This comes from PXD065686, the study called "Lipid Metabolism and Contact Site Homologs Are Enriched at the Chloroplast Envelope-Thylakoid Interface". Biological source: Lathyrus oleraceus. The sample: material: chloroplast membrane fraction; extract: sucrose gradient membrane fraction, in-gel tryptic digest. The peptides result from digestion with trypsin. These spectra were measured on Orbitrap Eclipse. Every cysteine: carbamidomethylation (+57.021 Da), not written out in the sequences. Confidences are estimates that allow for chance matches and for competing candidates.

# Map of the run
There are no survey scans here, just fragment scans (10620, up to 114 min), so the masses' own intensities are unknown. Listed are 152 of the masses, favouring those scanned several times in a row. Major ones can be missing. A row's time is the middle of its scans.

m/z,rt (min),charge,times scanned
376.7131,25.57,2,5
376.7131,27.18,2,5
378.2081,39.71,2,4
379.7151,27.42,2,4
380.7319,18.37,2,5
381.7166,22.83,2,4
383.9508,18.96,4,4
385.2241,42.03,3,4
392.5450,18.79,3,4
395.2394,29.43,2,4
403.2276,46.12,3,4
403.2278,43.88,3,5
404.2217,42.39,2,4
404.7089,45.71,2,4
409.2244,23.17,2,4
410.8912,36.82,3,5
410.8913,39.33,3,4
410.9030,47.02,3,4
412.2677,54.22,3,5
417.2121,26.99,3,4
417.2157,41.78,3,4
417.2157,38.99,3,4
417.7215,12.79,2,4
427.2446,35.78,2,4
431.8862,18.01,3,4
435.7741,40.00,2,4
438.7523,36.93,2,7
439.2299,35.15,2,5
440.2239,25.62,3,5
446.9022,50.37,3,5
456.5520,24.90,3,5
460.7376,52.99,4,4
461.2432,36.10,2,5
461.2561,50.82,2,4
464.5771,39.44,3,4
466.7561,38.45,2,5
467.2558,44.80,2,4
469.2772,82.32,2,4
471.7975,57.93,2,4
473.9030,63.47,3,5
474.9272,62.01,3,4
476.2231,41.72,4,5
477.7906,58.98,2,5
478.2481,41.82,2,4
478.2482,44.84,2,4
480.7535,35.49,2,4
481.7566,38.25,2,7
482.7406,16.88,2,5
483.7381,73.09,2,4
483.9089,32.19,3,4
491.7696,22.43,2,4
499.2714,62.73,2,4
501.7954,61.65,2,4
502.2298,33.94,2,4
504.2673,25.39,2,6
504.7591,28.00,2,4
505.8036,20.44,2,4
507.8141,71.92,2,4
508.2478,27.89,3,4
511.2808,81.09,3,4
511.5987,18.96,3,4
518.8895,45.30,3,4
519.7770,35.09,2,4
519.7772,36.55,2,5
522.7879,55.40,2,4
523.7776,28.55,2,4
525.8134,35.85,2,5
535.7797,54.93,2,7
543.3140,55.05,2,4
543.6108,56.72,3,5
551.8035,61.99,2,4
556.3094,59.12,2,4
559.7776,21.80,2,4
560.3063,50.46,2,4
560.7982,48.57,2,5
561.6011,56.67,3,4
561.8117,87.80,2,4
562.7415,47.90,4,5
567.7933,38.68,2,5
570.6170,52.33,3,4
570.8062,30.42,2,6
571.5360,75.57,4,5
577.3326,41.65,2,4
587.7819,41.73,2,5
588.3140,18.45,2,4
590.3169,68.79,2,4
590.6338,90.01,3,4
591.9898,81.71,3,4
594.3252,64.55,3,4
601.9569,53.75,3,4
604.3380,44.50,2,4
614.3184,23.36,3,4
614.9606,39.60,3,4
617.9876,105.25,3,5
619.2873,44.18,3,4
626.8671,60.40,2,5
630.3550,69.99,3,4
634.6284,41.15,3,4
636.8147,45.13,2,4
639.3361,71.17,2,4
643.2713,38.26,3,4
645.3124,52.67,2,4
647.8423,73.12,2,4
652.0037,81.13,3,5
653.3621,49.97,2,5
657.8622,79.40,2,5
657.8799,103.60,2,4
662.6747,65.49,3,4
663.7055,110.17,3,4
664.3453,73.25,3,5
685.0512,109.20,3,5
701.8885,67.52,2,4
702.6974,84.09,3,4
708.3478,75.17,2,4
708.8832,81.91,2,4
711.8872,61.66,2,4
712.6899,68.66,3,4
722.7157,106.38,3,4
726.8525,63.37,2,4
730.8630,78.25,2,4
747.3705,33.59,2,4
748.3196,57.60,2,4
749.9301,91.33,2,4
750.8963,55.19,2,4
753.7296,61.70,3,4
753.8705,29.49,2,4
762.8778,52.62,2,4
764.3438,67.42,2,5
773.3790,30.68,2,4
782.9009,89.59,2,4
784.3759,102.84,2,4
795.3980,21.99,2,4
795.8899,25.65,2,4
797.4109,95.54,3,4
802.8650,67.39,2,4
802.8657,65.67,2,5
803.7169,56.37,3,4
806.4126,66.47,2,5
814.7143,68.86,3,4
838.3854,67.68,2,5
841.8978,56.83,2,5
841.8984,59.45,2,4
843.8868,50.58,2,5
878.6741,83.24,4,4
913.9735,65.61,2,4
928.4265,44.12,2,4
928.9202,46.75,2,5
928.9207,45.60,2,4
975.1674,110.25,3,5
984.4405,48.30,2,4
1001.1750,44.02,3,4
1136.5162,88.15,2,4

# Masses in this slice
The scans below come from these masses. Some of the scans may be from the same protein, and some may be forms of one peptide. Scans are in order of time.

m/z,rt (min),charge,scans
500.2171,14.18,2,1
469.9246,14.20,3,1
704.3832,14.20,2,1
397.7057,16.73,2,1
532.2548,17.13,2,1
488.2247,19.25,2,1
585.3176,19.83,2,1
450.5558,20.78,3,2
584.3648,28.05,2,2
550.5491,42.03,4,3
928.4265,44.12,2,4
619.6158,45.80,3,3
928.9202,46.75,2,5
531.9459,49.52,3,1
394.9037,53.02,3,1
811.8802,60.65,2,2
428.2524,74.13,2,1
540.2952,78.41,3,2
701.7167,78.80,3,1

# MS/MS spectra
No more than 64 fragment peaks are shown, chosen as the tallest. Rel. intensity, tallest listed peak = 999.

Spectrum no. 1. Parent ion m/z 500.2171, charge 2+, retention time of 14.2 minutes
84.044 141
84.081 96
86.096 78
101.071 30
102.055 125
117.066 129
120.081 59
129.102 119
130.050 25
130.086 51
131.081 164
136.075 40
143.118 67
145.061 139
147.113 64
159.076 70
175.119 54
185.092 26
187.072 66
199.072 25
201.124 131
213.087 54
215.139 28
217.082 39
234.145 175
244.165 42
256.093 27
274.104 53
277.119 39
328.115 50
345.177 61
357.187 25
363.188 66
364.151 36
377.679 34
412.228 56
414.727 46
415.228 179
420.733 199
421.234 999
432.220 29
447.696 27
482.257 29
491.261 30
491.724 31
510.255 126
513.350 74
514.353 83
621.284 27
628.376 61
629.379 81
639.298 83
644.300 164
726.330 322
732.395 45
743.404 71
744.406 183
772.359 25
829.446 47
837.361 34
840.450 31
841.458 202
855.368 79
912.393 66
Call: SGESEFESK [99%]
Annotation:
84.044,E-H2O immonium
84.081,K-NH3 immonium
102.055,E immonium
117.066,a2
120.081,F immonium
129.102,y1-H2O
130.086,y1-NH3
145.061,b2
147.113,y1
234.145,y2
256.093,b3-H2O
274.104,b3
345.177,y3-H2O
363.188,y3
364.151,internal SEF
447.696,y8-H2O++
510.255,y4
621.284,y5-H2O
639.298,y5
726.330,y6
837.361,y7-H2O
855.368,y7
912.393,y8

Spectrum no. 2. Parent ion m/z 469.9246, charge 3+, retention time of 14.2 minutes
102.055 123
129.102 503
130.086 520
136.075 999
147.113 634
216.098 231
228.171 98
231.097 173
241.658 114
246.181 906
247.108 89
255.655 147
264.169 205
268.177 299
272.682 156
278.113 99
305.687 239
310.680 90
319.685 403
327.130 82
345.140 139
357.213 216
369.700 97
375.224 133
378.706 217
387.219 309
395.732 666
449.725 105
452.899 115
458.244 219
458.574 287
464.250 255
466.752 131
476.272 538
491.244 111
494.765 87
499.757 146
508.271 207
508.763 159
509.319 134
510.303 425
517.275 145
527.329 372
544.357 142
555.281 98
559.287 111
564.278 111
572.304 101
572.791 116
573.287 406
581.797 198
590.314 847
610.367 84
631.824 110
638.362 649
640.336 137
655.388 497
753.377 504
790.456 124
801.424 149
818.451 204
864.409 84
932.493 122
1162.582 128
Call: KRIEQYNTEVK [99%]
Annotation:
102.055,E immonium
129.102,y1-H2O
130.086,y1-NH3
136.075,Y immonium
147.113,y1
216.098,internal NT
228.171,y2-H2O
231.097,internal TE
246.181,y2
255.655,b4-NH3++
264.169,b4++
268.177,b2-NH3
278.113,internal YN
319.685,b5-NH3++
327.130,internal NTE-H2O
345.140,internal NTE
357.213,y3-H2O
375.224,y3
464.250,prec-NH3+++
466.752,b7++
476.272,y4
508.271,b8-H2O++
508.763,b8-NH3++
509.319,b4-H2O
510.303,b4-NH3
517.275,b8++
527.329,b4
572.304,y5-H2O
572.791,b9-H2O++
573.287,y5-NH3
581.797,b9++
590.314,y5
631.824,y10-NH3++
638.362,b5-NH3
640.336,y10++
655.388,b5
753.377,y6
790.456,a6
801.424,b6-NH3
818.451,b6
864.409,y7-NH3
932.493,b7
1162.582,b9

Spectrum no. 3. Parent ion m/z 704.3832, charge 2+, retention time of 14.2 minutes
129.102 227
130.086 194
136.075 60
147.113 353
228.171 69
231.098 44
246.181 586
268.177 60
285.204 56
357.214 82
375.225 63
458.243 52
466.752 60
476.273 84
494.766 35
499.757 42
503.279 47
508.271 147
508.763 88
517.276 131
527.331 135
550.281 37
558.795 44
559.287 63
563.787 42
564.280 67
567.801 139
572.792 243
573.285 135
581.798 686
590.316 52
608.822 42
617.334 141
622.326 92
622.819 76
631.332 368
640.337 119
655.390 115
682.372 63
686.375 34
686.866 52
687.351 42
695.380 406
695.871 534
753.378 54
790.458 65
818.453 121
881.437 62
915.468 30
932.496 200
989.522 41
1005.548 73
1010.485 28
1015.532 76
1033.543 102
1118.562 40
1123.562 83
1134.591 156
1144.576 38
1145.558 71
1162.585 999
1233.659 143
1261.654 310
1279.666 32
Same neutral mass as scan 2, at another charge and at about the same time. The peaks in common include scan 2's b9++, y1, y2, y3, y4, y5, y6 and y10++.
Call: KRIEQYNTEVK [99%]
Annotation:
129.102,y1-H2O
130.086,y1-NH3
136.075,Y immonium
147.113,y1
228.171,y2-H2O
231.098,internal TE
246.181,y2
268.177,b2-NH3
285.204,b2
357.214,y3-H2O
375.225,y3
458.243,b7-NH3++
466.752,b7++
476.273,y4
508.271,b8-H2O++
508.763,b8-NH3++
517.276,b8++
527.331,b4
572.792,b9-H2O++
573.285,y5-NH3
581.798,b9++
590.316,y5
622.326,b10-H2O++
622.819,b10-NH3++
631.332,b10++
640.337,y10++
655.390,b5
695.380,prec-H2O++
695.871,prec-NH3++
753.378,y6
790.458,a6
818.453,b6
881.437,y7
915.468,b7-NH3
932.496,b7
1005.548,a8
1010.485,y8
1015.532,b8-H2O
1033.543,b8
1123.562,y9
1134.591,a9
1144.576,b9-H2O
1145.558,b9-NH3
1162.585,b9
1233.659,a10
1261.654,b10
1279.666,y10

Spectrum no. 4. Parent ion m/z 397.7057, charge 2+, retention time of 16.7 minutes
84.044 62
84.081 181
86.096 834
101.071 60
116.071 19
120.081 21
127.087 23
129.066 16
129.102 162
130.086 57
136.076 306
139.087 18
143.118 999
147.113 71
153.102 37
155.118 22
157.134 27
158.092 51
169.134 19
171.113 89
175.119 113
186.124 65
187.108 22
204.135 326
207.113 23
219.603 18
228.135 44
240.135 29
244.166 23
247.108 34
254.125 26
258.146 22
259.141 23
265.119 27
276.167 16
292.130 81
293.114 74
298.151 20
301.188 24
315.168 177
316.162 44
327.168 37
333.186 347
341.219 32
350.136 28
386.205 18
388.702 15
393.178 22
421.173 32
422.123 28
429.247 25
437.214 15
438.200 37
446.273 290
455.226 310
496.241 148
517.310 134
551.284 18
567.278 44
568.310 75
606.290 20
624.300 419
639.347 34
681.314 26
Call: GLGAYEGK [99%]
Annotation:
84.044,E-H2O immonium
84.081,K-NH3 immonium
86.096,L/I immonium
101.071,internal GA-CO
129.066,internal GA
129.102,y1-H2O
130.086,y1-NH3
136.076,Y immonium
143.118,a2
147.113,y1
153.102,b2-H2O
171.113,b2
186.124,y2-H2O
187.108,y2-NH3
204.135,y2
228.135,b3
265.119,internal YE-CO
292.130,internal GAY
293.114,internal YE
315.168,y3-H2O
350.136,internal YEG
388.702,prec-H2O++
421.173,internal GAYE
496.241,y4
567.278,y5
606.290,y6-H2O
624.300,y6

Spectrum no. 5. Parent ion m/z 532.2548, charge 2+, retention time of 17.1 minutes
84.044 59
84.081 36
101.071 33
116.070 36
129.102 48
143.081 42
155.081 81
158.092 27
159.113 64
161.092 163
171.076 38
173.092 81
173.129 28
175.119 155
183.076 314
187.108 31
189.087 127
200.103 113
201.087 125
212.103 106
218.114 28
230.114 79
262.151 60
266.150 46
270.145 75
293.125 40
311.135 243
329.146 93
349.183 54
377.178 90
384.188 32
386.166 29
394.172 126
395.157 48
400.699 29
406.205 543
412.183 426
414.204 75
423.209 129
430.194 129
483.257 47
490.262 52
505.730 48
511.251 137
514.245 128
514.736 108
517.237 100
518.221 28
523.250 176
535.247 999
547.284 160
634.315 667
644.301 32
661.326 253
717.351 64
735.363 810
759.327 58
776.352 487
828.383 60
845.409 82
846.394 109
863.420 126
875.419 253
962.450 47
Call: TSVDNGLSDR [99%]
Annotation:
158.092,y1-NH3
161.092,a2
171.076,b2-H2O
175.119,y1
189.087,b2
270.145,b3-H2O
329.146,internal VDN
377.178,y3
386.166,internal VDNG
490.262,y4
523.250,prec-H2O++
547.284,y5
644.301,y6-NH3
661.326,y6
759.327,y7-NH3
776.352,y7
875.419,y8
962.450,y9

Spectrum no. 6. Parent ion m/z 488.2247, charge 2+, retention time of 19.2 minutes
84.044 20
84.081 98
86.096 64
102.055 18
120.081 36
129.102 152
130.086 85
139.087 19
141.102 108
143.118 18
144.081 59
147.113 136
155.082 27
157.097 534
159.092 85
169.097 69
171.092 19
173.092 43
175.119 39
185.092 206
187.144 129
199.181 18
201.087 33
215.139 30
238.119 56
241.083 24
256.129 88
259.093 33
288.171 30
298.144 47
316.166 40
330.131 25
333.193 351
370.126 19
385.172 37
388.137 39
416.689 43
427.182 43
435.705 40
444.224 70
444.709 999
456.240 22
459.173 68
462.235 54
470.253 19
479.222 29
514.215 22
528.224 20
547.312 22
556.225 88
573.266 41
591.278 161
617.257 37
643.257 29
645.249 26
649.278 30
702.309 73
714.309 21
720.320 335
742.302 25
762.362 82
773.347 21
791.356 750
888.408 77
Call: SPAEEEWK [99%]
Annotation:
84.044,E-H2O immonium
84.081,K-NH3 immonium
102.055,E immonium
129.102,y1-H2O
130.086,y1-NH3
141.102,internal PA-CO
147.113,y1
157.097,a2
159.092,W immonium
169.097,internal PA
173.092,internal AE-CO
185.092,b2
201.087,internal AE
238.119,b3-H2O
241.083,internal EE-H2O
256.129,b3
259.093,internal EE
316.166,y2-NH3
330.131,internal AEE
333.193,y2
370.126,internal EEE-H2O
385.172,b4
388.137,internal EEE
427.182,internal PAEE
435.705,y7-H2O++
444.224,y3-H2O
444.709,y7++
459.173,internal AEEE
462.235,y3
479.222,prec-H2O++
514.215,b5
556.225,internal PAEEE
573.266,y4-H2O
591.278,y4
643.257,b6
702.309,y5-H2O
720.320,y5
742.302,internal PAEEEW
773.347,y6-H2O
791.356,y6
888.408,y7

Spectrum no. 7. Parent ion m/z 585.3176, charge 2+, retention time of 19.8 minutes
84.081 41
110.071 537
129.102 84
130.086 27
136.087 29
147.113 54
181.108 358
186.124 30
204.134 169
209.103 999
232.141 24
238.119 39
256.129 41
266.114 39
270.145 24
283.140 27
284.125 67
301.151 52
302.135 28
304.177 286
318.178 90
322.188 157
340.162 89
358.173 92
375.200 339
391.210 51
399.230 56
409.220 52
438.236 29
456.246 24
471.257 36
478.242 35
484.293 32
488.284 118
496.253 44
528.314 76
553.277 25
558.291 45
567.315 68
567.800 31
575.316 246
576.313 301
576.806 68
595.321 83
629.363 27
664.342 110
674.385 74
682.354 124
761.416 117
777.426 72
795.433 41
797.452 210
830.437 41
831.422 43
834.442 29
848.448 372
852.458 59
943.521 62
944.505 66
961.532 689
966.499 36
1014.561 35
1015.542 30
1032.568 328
Call: HALSSVSIGNGK [99%]
Annotation:
84.081,K-NH3 immonium
110.071,H immonium
129.102,y1-H2O
130.086,y1-NH3
147.113,y1
181.108,a2
186.124,y2-H2O
204.134,y2
209.103,b2
301.151,y3-NH3
304.177,b3-H2O
318.178,y3
322.188,b3
358.173,y4-NH3
375.200,y4
391.210,b4-H2O
409.220,b4
471.257,y5-NH3
478.242,b5-H2O
488.284,y5
496.253,b5
558.291,y6-NH3
575.316,y6
576.313,prec-H2O++
576.806,prec-NH3++
595.321,b6
664.342,b7-H2O
674.385,y7
682.354,b7
761.416,y8
777.426,b8-H2O
795.433,b8
830.437,y9-H2O
831.422,y9-NH3
834.442,b9-H2O
848.448,y9
852.458,b9
943.521,y10-H2O
944.505,y10-NH3
961.532,y10
966.499,b10
1014.561,y11-H2O
1015.542,y11-NH3
1032.568,y11

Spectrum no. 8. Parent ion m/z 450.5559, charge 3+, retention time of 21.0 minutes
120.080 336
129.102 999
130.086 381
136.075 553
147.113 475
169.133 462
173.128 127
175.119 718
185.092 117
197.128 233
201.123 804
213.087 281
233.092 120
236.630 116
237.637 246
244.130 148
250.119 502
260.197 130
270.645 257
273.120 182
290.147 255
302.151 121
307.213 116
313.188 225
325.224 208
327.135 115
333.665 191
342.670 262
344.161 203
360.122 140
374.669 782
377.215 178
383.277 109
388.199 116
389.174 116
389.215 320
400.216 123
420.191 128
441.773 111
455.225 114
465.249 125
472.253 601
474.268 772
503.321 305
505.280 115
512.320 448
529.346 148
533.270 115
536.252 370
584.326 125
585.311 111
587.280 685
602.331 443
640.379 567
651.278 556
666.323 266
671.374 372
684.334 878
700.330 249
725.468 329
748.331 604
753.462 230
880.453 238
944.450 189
Call: NYKPVPDM(ox)VDR [99%]
Annotation:
136.075,Y immonium
175.119,y1
250.119,a2
273.120,y2-NH3
290.147,y2
325.224,internal KPV
342.670,y6-CH4SO++
360.122,internal PDM(ox)
374.669,y6++
388.199,b3-H2O
389.215,y3
472.253,y4-CH4SO
536.252,y4
584.326,b5-H2O
587.280,y5-CH4SO
602.331,b5
651.278,y5
684.334,y6-CH4SO
748.331,y6
880.453,y8-CH4SO
944.450,y8

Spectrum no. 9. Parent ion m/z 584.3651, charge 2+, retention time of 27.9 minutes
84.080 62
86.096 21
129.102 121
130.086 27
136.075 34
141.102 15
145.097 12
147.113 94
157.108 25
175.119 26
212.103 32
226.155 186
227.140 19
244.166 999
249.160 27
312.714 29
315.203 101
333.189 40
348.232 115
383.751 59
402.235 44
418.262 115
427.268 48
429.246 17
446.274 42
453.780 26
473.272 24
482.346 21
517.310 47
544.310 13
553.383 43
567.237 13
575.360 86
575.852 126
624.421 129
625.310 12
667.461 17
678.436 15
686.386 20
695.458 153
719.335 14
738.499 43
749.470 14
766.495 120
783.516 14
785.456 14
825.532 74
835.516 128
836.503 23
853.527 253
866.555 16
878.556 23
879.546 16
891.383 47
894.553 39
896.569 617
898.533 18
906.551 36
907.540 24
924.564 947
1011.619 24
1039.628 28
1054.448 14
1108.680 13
Call: RLIVAAAASAPK [99%]
Annotation:
84.080,K-NH3 immonium
86.096,L/I immonium
129.102,y1-H2O
130.086,y1-NH3
147.113,y1
226.155,y2-H2O
227.140,y2-NH3
244.166,y2
312.714,b6++
315.203,y3
348.232,b7++
383.751,b8++
402.235,y4
418.262,b9-H2O++
427.268,b9++
453.780,b10-H2O++
473.272,y5
482.346,b4
544.310,y6
553.383,b5
575.360,prec-H2O++
575.852,prec-NH3++
624.421,b6
667.461,a7
678.436,b7-NH3
686.386,y8
695.458,b7
738.499,a8
749.470,b8-NH3
766.495,b8
785.456,y9
825.532,a9
835.516,b9-H2O
836.503,b9-NH3
853.527,b9
896.569,a10
898.533,y10
906.551,b10-H2O
907.540,b10-NH3
924.564,b10
1011.619,y11

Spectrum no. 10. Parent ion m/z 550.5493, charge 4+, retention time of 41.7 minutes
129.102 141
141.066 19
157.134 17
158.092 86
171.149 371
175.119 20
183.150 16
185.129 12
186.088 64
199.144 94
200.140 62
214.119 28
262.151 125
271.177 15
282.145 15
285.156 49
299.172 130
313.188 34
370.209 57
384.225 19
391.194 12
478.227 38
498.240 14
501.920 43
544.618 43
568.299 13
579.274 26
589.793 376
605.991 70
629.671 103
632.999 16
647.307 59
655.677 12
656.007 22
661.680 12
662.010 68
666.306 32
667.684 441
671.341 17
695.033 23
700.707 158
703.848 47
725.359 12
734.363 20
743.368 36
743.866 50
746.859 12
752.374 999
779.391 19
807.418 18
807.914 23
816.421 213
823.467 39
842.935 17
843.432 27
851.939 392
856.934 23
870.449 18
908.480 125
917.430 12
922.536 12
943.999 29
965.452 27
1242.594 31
Call: VVNALAKPIDGRGEISTSESR [99%]
Annotation:
157.134,internal AL-CO
158.092,y1-NH3
171.149,a2
175.119,y1
185.129,internal AL
186.088,internal NA
199.144,b2
200.140,internal AK
214.119,internal VN
262.151,y2
285.156,internal VNA
299.172,internal NAL
313.188,b3
370.209,internal NALA
384.225,b4
391.194,y3
478.227,y4
501.920,y14+++
544.618,y15+++
568.299,y16+++
579.274,y5
589.793,y11++
605.991,y17+++
629.671,y18+++
647.307,y12++
666.306,y6
667.684,y19+++
700.707,y20+++
703.848,y13++
743.368,y14-H2O++
743.866,y14-NH3++
752.374,y14++
779.391,y7
807.418,y15-H2O++
807.914,y15-NH3++
816.421,y15++
842.935,y16-H2O++
843.432,y16-NH3++
851.939,y16++
908.480,y17++
943.999,y18++
965.452,y9

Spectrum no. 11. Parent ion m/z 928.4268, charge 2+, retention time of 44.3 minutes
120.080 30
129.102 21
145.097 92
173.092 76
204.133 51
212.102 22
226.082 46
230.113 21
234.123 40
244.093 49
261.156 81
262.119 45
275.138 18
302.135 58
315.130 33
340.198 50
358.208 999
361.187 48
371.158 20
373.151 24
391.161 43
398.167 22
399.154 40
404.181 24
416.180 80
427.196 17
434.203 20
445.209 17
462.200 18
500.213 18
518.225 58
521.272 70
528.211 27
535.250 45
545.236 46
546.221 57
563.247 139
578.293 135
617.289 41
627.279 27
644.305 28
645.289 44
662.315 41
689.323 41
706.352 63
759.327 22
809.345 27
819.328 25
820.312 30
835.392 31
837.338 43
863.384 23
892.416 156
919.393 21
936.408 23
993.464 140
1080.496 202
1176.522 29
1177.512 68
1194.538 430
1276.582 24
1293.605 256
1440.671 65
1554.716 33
Call: TAENFVNSTGEQGYPGGK [99%]
Annotation:
120.080,F immonium
129.102,y1-H2O
145.097,a2
173.092,b2
204.133,y2
212.102,internal PGG
226.082,internal EN-H2O
234.123,internal NF-CO
244.093,internal EN
261.156,y3
262.119,internal NF
302.135,b3
315.130,internal AEN
340.198,y4-H2O
358.208,y4
361.187,internal NFV
373.151,internal ENF-H2O
391.161,internal ENF
398.167,b4-H2O
399.154,b4-NH3
416.180,b4
462.200,internal AENF
521.272,y5
535.250,a5
545.236,b5-H2O
546.221,b5-NH3
563.247,b5
578.293,y6
644.305,b6-H2O
645.289,b6-NH3
662.315,b6
689.323,y7-NH3
706.352,y7
759.327,b7-NH3
835.392,y8
863.384,b8
892.416,y9
993.464,y10
1080.496,y11
1176.522,y12-H2O
1177.512,y12-NH3
1194.538,y12
1276.582,y13-NH3
1293.605,y13
1440.671,y14
1554.716,y15

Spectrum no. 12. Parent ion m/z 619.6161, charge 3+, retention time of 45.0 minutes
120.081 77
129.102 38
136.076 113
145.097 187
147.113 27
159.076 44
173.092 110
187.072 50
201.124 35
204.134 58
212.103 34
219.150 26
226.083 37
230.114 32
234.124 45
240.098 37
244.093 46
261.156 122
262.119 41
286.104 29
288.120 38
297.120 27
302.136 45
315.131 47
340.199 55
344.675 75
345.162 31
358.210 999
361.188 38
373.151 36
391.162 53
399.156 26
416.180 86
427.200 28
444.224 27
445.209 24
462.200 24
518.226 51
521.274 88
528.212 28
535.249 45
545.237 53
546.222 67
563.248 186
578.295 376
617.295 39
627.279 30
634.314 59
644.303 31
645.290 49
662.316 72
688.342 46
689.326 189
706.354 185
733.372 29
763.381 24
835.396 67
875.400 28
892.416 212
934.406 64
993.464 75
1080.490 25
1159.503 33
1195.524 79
Compared with scan 11, the neutral mass is about 0.99 Da heavier. The peaks in common include that scan's y4, y5, y6, y7, y8, y9, y10 and y11. Moved by the same mass: scan 11's y12 to 1195.524.
Call: TAENFVN(deam)STGEQGYPGGK [98%]
Annotation:
120.081,F immonium
129.102,y1-H2O
136.076,Y immonium
145.097,a2
147.113,y1
159.076,internal TG
173.092,b2
187.072,internal GE
204.134,y2
212.103,internal PGG
226.083,internal EN-H2O
234.124,internal NF-CO
244.093,internal EN
261.156,y3
262.119,internal NF
288.120,internal TGE
297.120,internal AEN-H2O
302.136,b3
315.131,internal AEN
340.199,y4-H2O
358.210,y4
361.188,internal NFV
373.151,internal ENF-H2O
391.162,internal ENF
399.156,b4-NH3
416.180,b4
462.200,internal AENF
521.274,y5
535.249,a5
545.237,b5-H2O
546.222,b5-NH3
563.248,b5
578.295,y6
644.303,b6-H2O
645.290,b6-NH3
662.316,b6
689.326,y7-NH3
706.354,y7
835.396,y8
892.416,y9
993.464,y10
1080.490,y11
1195.524,y12

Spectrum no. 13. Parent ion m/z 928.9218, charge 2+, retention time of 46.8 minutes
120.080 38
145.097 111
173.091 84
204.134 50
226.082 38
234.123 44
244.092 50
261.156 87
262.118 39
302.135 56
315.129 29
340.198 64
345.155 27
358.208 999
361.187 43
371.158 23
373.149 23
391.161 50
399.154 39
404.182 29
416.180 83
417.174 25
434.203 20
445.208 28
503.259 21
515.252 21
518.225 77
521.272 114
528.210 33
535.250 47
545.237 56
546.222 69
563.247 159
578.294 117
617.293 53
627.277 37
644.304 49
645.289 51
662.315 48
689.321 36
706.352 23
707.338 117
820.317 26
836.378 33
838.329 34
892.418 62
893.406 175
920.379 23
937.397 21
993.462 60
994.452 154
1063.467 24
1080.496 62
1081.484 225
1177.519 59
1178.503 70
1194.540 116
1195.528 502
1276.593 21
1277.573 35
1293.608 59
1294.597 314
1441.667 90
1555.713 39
The same neutral mass as scan 12, in a different charge state, but 2 min later. A modification may sit on another residue here, which would move the fragments between the two sites. Shared peaks include scan 12's b5, b6, y2, y3, y4, y5, y6 and y12.
Call: TAENFVNSTGEQ(deam)GYPGGK [98%]
Annotation:
120.080,F immonium
145.097,a2
173.091,b2
204.134,y2
226.082,internal EN-H2O
234.123,internal NF-CO
244.092,internal EN
261.156,y3
262.118,internal NF
302.135,b3
315.129,internal AEN
340.198,y4-H2O
358.208,y4
361.187,internal NFV
373.149,internal ENF-H2O
391.161,internal ENF
399.154,b4-NH3
416.180,b4
521.272,y5
535.250,a5
545.237,b5-H2O
546.222,b5-NH3
563.247,b5
578.294,y6
644.304,b6-H2O
645.289,b6-NH3
662.315,b6
707.338,y7
836.378,y8
893.406,y9
994.452,y10
1063.467,y11-H2O
1081.484,y11
1177.519,y12-H2O
1178.503,y12-NH3
1195.528,y12
1276.593,y13-H2O
1277.573,y13-NH3
1294.597,y13
1441.667,y14
1555.713,y15

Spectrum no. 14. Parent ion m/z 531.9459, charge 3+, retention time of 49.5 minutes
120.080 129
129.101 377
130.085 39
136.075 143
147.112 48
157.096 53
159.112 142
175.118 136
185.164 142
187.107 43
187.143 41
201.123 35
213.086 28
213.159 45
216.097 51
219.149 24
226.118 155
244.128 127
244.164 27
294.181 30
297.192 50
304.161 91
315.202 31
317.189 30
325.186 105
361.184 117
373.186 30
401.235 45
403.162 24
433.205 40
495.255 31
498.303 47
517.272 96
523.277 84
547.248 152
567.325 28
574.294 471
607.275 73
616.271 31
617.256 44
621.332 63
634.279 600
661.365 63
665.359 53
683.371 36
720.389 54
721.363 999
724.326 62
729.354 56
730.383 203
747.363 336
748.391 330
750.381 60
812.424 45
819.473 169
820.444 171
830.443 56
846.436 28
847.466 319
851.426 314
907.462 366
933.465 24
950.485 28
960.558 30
Call: LREVYSVLSNEER [99%]
Annotation:
136.075,Y immonium
175.118,y1
304.161,y2
433.205,y3
498.303,b4
547.248,y4
616.271,y5-H2O
617.256,y5-NH3
634.279,y5
661.365,b5
729.354,y6-H2O
730.383,b6-H2O
747.363,y6
748.391,b6
819.473,a7
830.443,b7-NH3
846.436,y7
847.466,b7
933.465,y8
960.558,b8

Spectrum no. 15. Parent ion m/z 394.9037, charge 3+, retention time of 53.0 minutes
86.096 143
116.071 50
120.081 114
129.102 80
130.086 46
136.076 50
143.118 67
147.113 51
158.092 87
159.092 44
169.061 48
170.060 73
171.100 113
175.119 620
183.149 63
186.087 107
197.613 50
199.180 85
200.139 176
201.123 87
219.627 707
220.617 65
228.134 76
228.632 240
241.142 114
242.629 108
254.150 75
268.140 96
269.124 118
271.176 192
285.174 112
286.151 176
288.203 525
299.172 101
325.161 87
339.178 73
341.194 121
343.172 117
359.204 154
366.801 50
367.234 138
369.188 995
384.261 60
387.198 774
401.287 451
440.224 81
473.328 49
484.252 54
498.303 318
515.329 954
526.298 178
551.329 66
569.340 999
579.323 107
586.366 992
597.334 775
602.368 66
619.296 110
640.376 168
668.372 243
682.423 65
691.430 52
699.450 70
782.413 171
Call: ERTPLANLIR [99%]
Annotation:
86.096,L/I immonium
158.092,y1-NH3
175.119,y1
186.087,internal AN
200.139,internal NL-CO
228.134,internal NL
242.629,b4++
268.140,b2-H2O
269.124,b2-NH3
271.176,y2-NH3
285.174,y5-NH3++
286.151,b2
288.203,y2
299.172,b5++
359.204,a3
369.188,b3-H2O
384.261,y3-NH3
387.198,b3
401.287,y3
484.252,b4
498.303,y4-NH3
515.329,y4
569.340,y5-NH3
579.323,b5-H2O
586.366,y5
597.334,b5
640.376,a6
668.372,b6
682.423,y6-NH3
699.450,y6
782.413,b7

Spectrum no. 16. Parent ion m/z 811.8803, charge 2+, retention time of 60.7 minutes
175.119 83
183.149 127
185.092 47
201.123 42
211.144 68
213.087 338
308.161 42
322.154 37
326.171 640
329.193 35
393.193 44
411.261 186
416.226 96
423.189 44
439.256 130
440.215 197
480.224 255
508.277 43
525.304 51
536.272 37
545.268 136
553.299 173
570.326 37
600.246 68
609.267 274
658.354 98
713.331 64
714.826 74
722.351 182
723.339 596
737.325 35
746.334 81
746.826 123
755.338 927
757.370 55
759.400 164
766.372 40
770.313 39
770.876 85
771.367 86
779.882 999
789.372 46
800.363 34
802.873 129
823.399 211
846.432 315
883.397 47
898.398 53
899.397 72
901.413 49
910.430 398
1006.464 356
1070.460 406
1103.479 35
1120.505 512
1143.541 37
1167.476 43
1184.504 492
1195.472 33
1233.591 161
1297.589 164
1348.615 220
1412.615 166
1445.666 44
Call: LPDLNCSTIESAM(ox)R [99%]
Annotation:
175.119,y1
183.149,a2
185.092,internal PD-CO
211.144,b2
213.087,internal PD
308.161,b3-H2O
322.154,y2
326.171,b3
329.193,y3-CH4SO
393.193,y3
411.261,a4
416.226,y4-CH4SO
439.256,b4
440.215,internal PDLN
480.224,y4
525.304,a5
536.272,b5-NH3
545.268,y5-CH4SO
553.299,b5
600.246,internal PDLNC
609.267,y5
658.354,y6-CH4SO
713.331,b6
722.351,y6
723.339,y13-CH4SO++
746.334,y13-H2O++
746.826,y13-NH3++
755.338,y13++
759.400,y7-CH4SO
779.882,prec-CH4SO++
800.363,b7
802.873,prec-H2O++
823.399,y7
846.432,y8-CH4SO
883.397,b8-H2O
901.413,b8
910.430,y8
1006.464,y9-CH4SO
1070.460,y9
1120.505,y10-CH4SO
1143.541,b10
1167.476,y10-NH3
1184.504,y10
1233.591,y11-CH4SO
1297.589,y11
1348.615,y12-CH4SO
1412.615,y12
1445.666,y13-CH4SO

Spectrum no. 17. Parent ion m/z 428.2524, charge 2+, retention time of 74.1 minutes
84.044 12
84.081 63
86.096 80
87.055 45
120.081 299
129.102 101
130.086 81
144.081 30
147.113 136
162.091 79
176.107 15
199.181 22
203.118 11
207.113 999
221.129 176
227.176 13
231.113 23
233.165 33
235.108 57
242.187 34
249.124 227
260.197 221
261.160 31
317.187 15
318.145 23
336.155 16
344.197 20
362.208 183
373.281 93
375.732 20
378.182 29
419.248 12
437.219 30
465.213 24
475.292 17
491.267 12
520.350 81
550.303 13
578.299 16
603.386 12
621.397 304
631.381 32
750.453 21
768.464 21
Call: SFTFILK [99%]
Annotation:
84.081,K-NH3 immonium
86.096,L/I immonium
120.081,F immonium
129.102,y1-H2O
130.086,y1-NH3
147.113,y1
199.181,internal IL-CO
207.113,a2
221.129,internal FT-CO
227.176,internal IL
231.113,internal FT-H2O
233.165,internal FI-CO
235.108,b2
242.187,y2-H2O
249.124,internal FT
260.197,y2
261.160,internal FI
318.145,b3-H2O
336.155,b3
344.197,internal TFI-H2O
362.208,internal TFI
373.281,y3
375.732,y6-H2O++
419.248,prec-H2O++
465.213,b4-H2O
475.292,internal TFIL
520.350,y4
578.299,b5-H2O
603.386,y5-H2O
621.397,y5
750.453,y6-H2O
768.464,y6

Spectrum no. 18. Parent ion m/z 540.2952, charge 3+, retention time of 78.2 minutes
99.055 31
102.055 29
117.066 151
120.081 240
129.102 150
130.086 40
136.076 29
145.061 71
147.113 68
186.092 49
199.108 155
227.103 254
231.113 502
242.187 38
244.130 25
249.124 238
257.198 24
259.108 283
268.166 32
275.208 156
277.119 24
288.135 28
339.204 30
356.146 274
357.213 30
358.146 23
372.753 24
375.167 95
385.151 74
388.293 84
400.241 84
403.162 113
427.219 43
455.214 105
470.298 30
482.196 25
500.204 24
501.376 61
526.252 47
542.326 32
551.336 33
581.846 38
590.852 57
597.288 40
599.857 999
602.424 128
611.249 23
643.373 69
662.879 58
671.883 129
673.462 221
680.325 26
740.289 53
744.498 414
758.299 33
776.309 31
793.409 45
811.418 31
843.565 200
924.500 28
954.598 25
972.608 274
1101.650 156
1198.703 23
Call: EFGSPEEVAATLIKK [99%]
Annotation:
102.055,a1
117.066,internal GS-CO
120.081,F immonium
129.102,y1-H2O
130.086,y1-NH3
145.061,internal GS
147.113,y1
199.108,internal PE-CO
227.103,internal PE
242.187,internal IK
244.130,internal AAT
249.124,a2
257.198,y2-H2O
259.108,b2-H2O
275.208,y2
277.119,b2
356.146,internal PEE
357.213,internal AATL
372.753,y7++
388.293,y3
403.162,b4-H2O
455.214,internal PEEV
501.376,y4
526.252,internal PEEVA
542.326,y10-H2O++
551.336,y10++
590.852,y11-H2O++
597.288,internal PEEVAA
599.857,y11++
602.424,y5
643.373,y12++
662.879,y13-H2O++
671.883,y13++
673.462,y6
744.498,y7
758.299,b7-H2O
776.309,b7
843.565,y8
954.598,y9-H2O
972.608,y9
1101.650,y10
1198.703,y11

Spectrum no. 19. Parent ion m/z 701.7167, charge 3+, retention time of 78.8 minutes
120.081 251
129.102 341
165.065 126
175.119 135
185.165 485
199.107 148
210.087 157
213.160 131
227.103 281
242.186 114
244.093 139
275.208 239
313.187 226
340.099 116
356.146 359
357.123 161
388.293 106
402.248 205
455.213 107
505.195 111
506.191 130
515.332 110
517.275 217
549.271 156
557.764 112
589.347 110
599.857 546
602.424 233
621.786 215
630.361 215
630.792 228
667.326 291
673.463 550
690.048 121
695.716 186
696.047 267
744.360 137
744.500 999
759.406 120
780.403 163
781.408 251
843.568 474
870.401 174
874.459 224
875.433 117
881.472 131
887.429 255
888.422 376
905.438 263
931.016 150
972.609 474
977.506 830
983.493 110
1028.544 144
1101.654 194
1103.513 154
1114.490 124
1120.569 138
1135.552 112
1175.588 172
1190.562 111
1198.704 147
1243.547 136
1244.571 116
Relative to scan 18, the neutral mass is about 484.26 Da heavier. The peaks in common include that scan's y5, y6, y7, y8, y9, y10, y11 and y11++.
Call: QDIKEFGSPEEVAATLIKK [99%]
Annotation:
120.081,F immonium
129.102,y1-H2O
199.107,internal PE-CO
227.103,internal PE
242.186,internal IK
244.093,b2
275.208,y2
356.146,internal PEE
388.293,y3
455.213,internal PEEV
599.857,y11++
602.424,y5
621.786,b11-H2O++
630.792,b11++
673.463,y6
695.716,prec-H2O+++
696.047,prec-NH3+++
744.360,b6-NH3
744.500,y7
843.568,y8
887.429,b8-H2O
905.438,b8
972.609,y9
1101.654,y10
1198.704,y11
1243.547,b11-NH3

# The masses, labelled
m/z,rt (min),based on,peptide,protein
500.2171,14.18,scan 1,SGESEFESK,Phosphoglycerate mutase family protein (A0A9D4X9C5)
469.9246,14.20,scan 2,KRIEQYNTEVK,atpA
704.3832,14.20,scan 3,KRIEQYNTEVK,atpA
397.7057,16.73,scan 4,GLGAYEGK,Phosphoglycerate mutase family protein (A0A9D4X9C5)
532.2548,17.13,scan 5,TSVDNGLSDR,Phosphoglycerate mutase family protein (A0A9D4X9C5)
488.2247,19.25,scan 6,SPAEEEWK,Rhodanese domain-containing protein (A0A9D4WPK6)
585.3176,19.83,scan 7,HALSSVSIGNGK,PsbP C-terminal domain-containing protein (A0A9D4Y203)
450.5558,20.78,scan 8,NYKPVPDM(ox)VDR,J domain-containing protein (A0A9D4VXD5)
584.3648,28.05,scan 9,RLIVAAAASAPK,"Chlorophyll a-b binding protein, chloroplastic (A0A9D5BRN9)"
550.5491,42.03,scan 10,VVNALAKPIDGRGEISTSESR,atpA
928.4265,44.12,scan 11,TAENFVNSTGEQGYPGGK,"Chlorophyll a-b binding protein, chloroplastic (A0A9D5BRN9)"
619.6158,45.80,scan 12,TAENFVN(deam)STGEQGYPGGK,"Chlorophyll a-b binding protein, chloroplastic (A0A9D5BRN9)"
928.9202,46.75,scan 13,TAENFVNSTGEQ(deam)GYPGGK,"Chlorophyll a-b binding protein, chloroplastic (A0A9D5BRN9)"
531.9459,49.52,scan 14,LREVYSVLSNEER,J domain-containing protein (A0A9D4VXD5)
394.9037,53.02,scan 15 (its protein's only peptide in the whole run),ERTPLANLIR,psaB (rests on one peptide)
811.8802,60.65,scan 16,LPDLNCSTIESAM(ox)R,Large ribosomal subunit protein uL11c (A0A9D5AIF5)
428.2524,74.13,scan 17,SFTFILK,Large ribosomal subunit protein uL11c (A0A9D5AIF5)
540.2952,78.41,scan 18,EFGSPEEVAATLIKK,PsbP C-terminal domain-containing protein (A0A9D4Y203)
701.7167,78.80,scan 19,QDIKEFGSPEEVAATLIKK,PsbP C-terminal domain-containing protein (A0A9D4Y203)

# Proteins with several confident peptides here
- Scans 1, 4 and 5: 3 peptides of Phosphoglycerate mutase family protein (KIW84_041825, A0A9D4X9C5). These scans cover residues 94-102, 113-122 and 183-190 of its 308 residues.
- Scans 2, 3 and 10: 2 peptides of ATP synthase subunit alpha, chloroplastic (atpA, P08215). These scans cover residues 15-25 and 108-128 of its 501 residues.
- Scans 7, 18 and 19: 3 peptides of PsbP C-terminal domain-containing protein (KIW84_035609, A0A9D4Y203). These scans cover residues 139-157 and 196-207 of its 239 residues.
- Scans 8 and 14: 2 peptides of J domain-containing protein (KIW84_076178, A0A9D4VXD5). These scans cover residues 181-193 and 227-237 of its 276 residues.
- Scans 9, 11, 12 and 13: 2 peptides of Chlorophyll a-b binding protein, chloroplastic (KIW84_015744, A0A9D5BRN9). These scans cover residues 45-56 and 183-200 of its 260 residues.
- Scans 16 and 17: 2 peptides of Large ribosomal subunit protein uL11c (KIW84_053169, A0A9D5AIF5). These scans cover residues 135-141 and 183-196 of its 222 residues.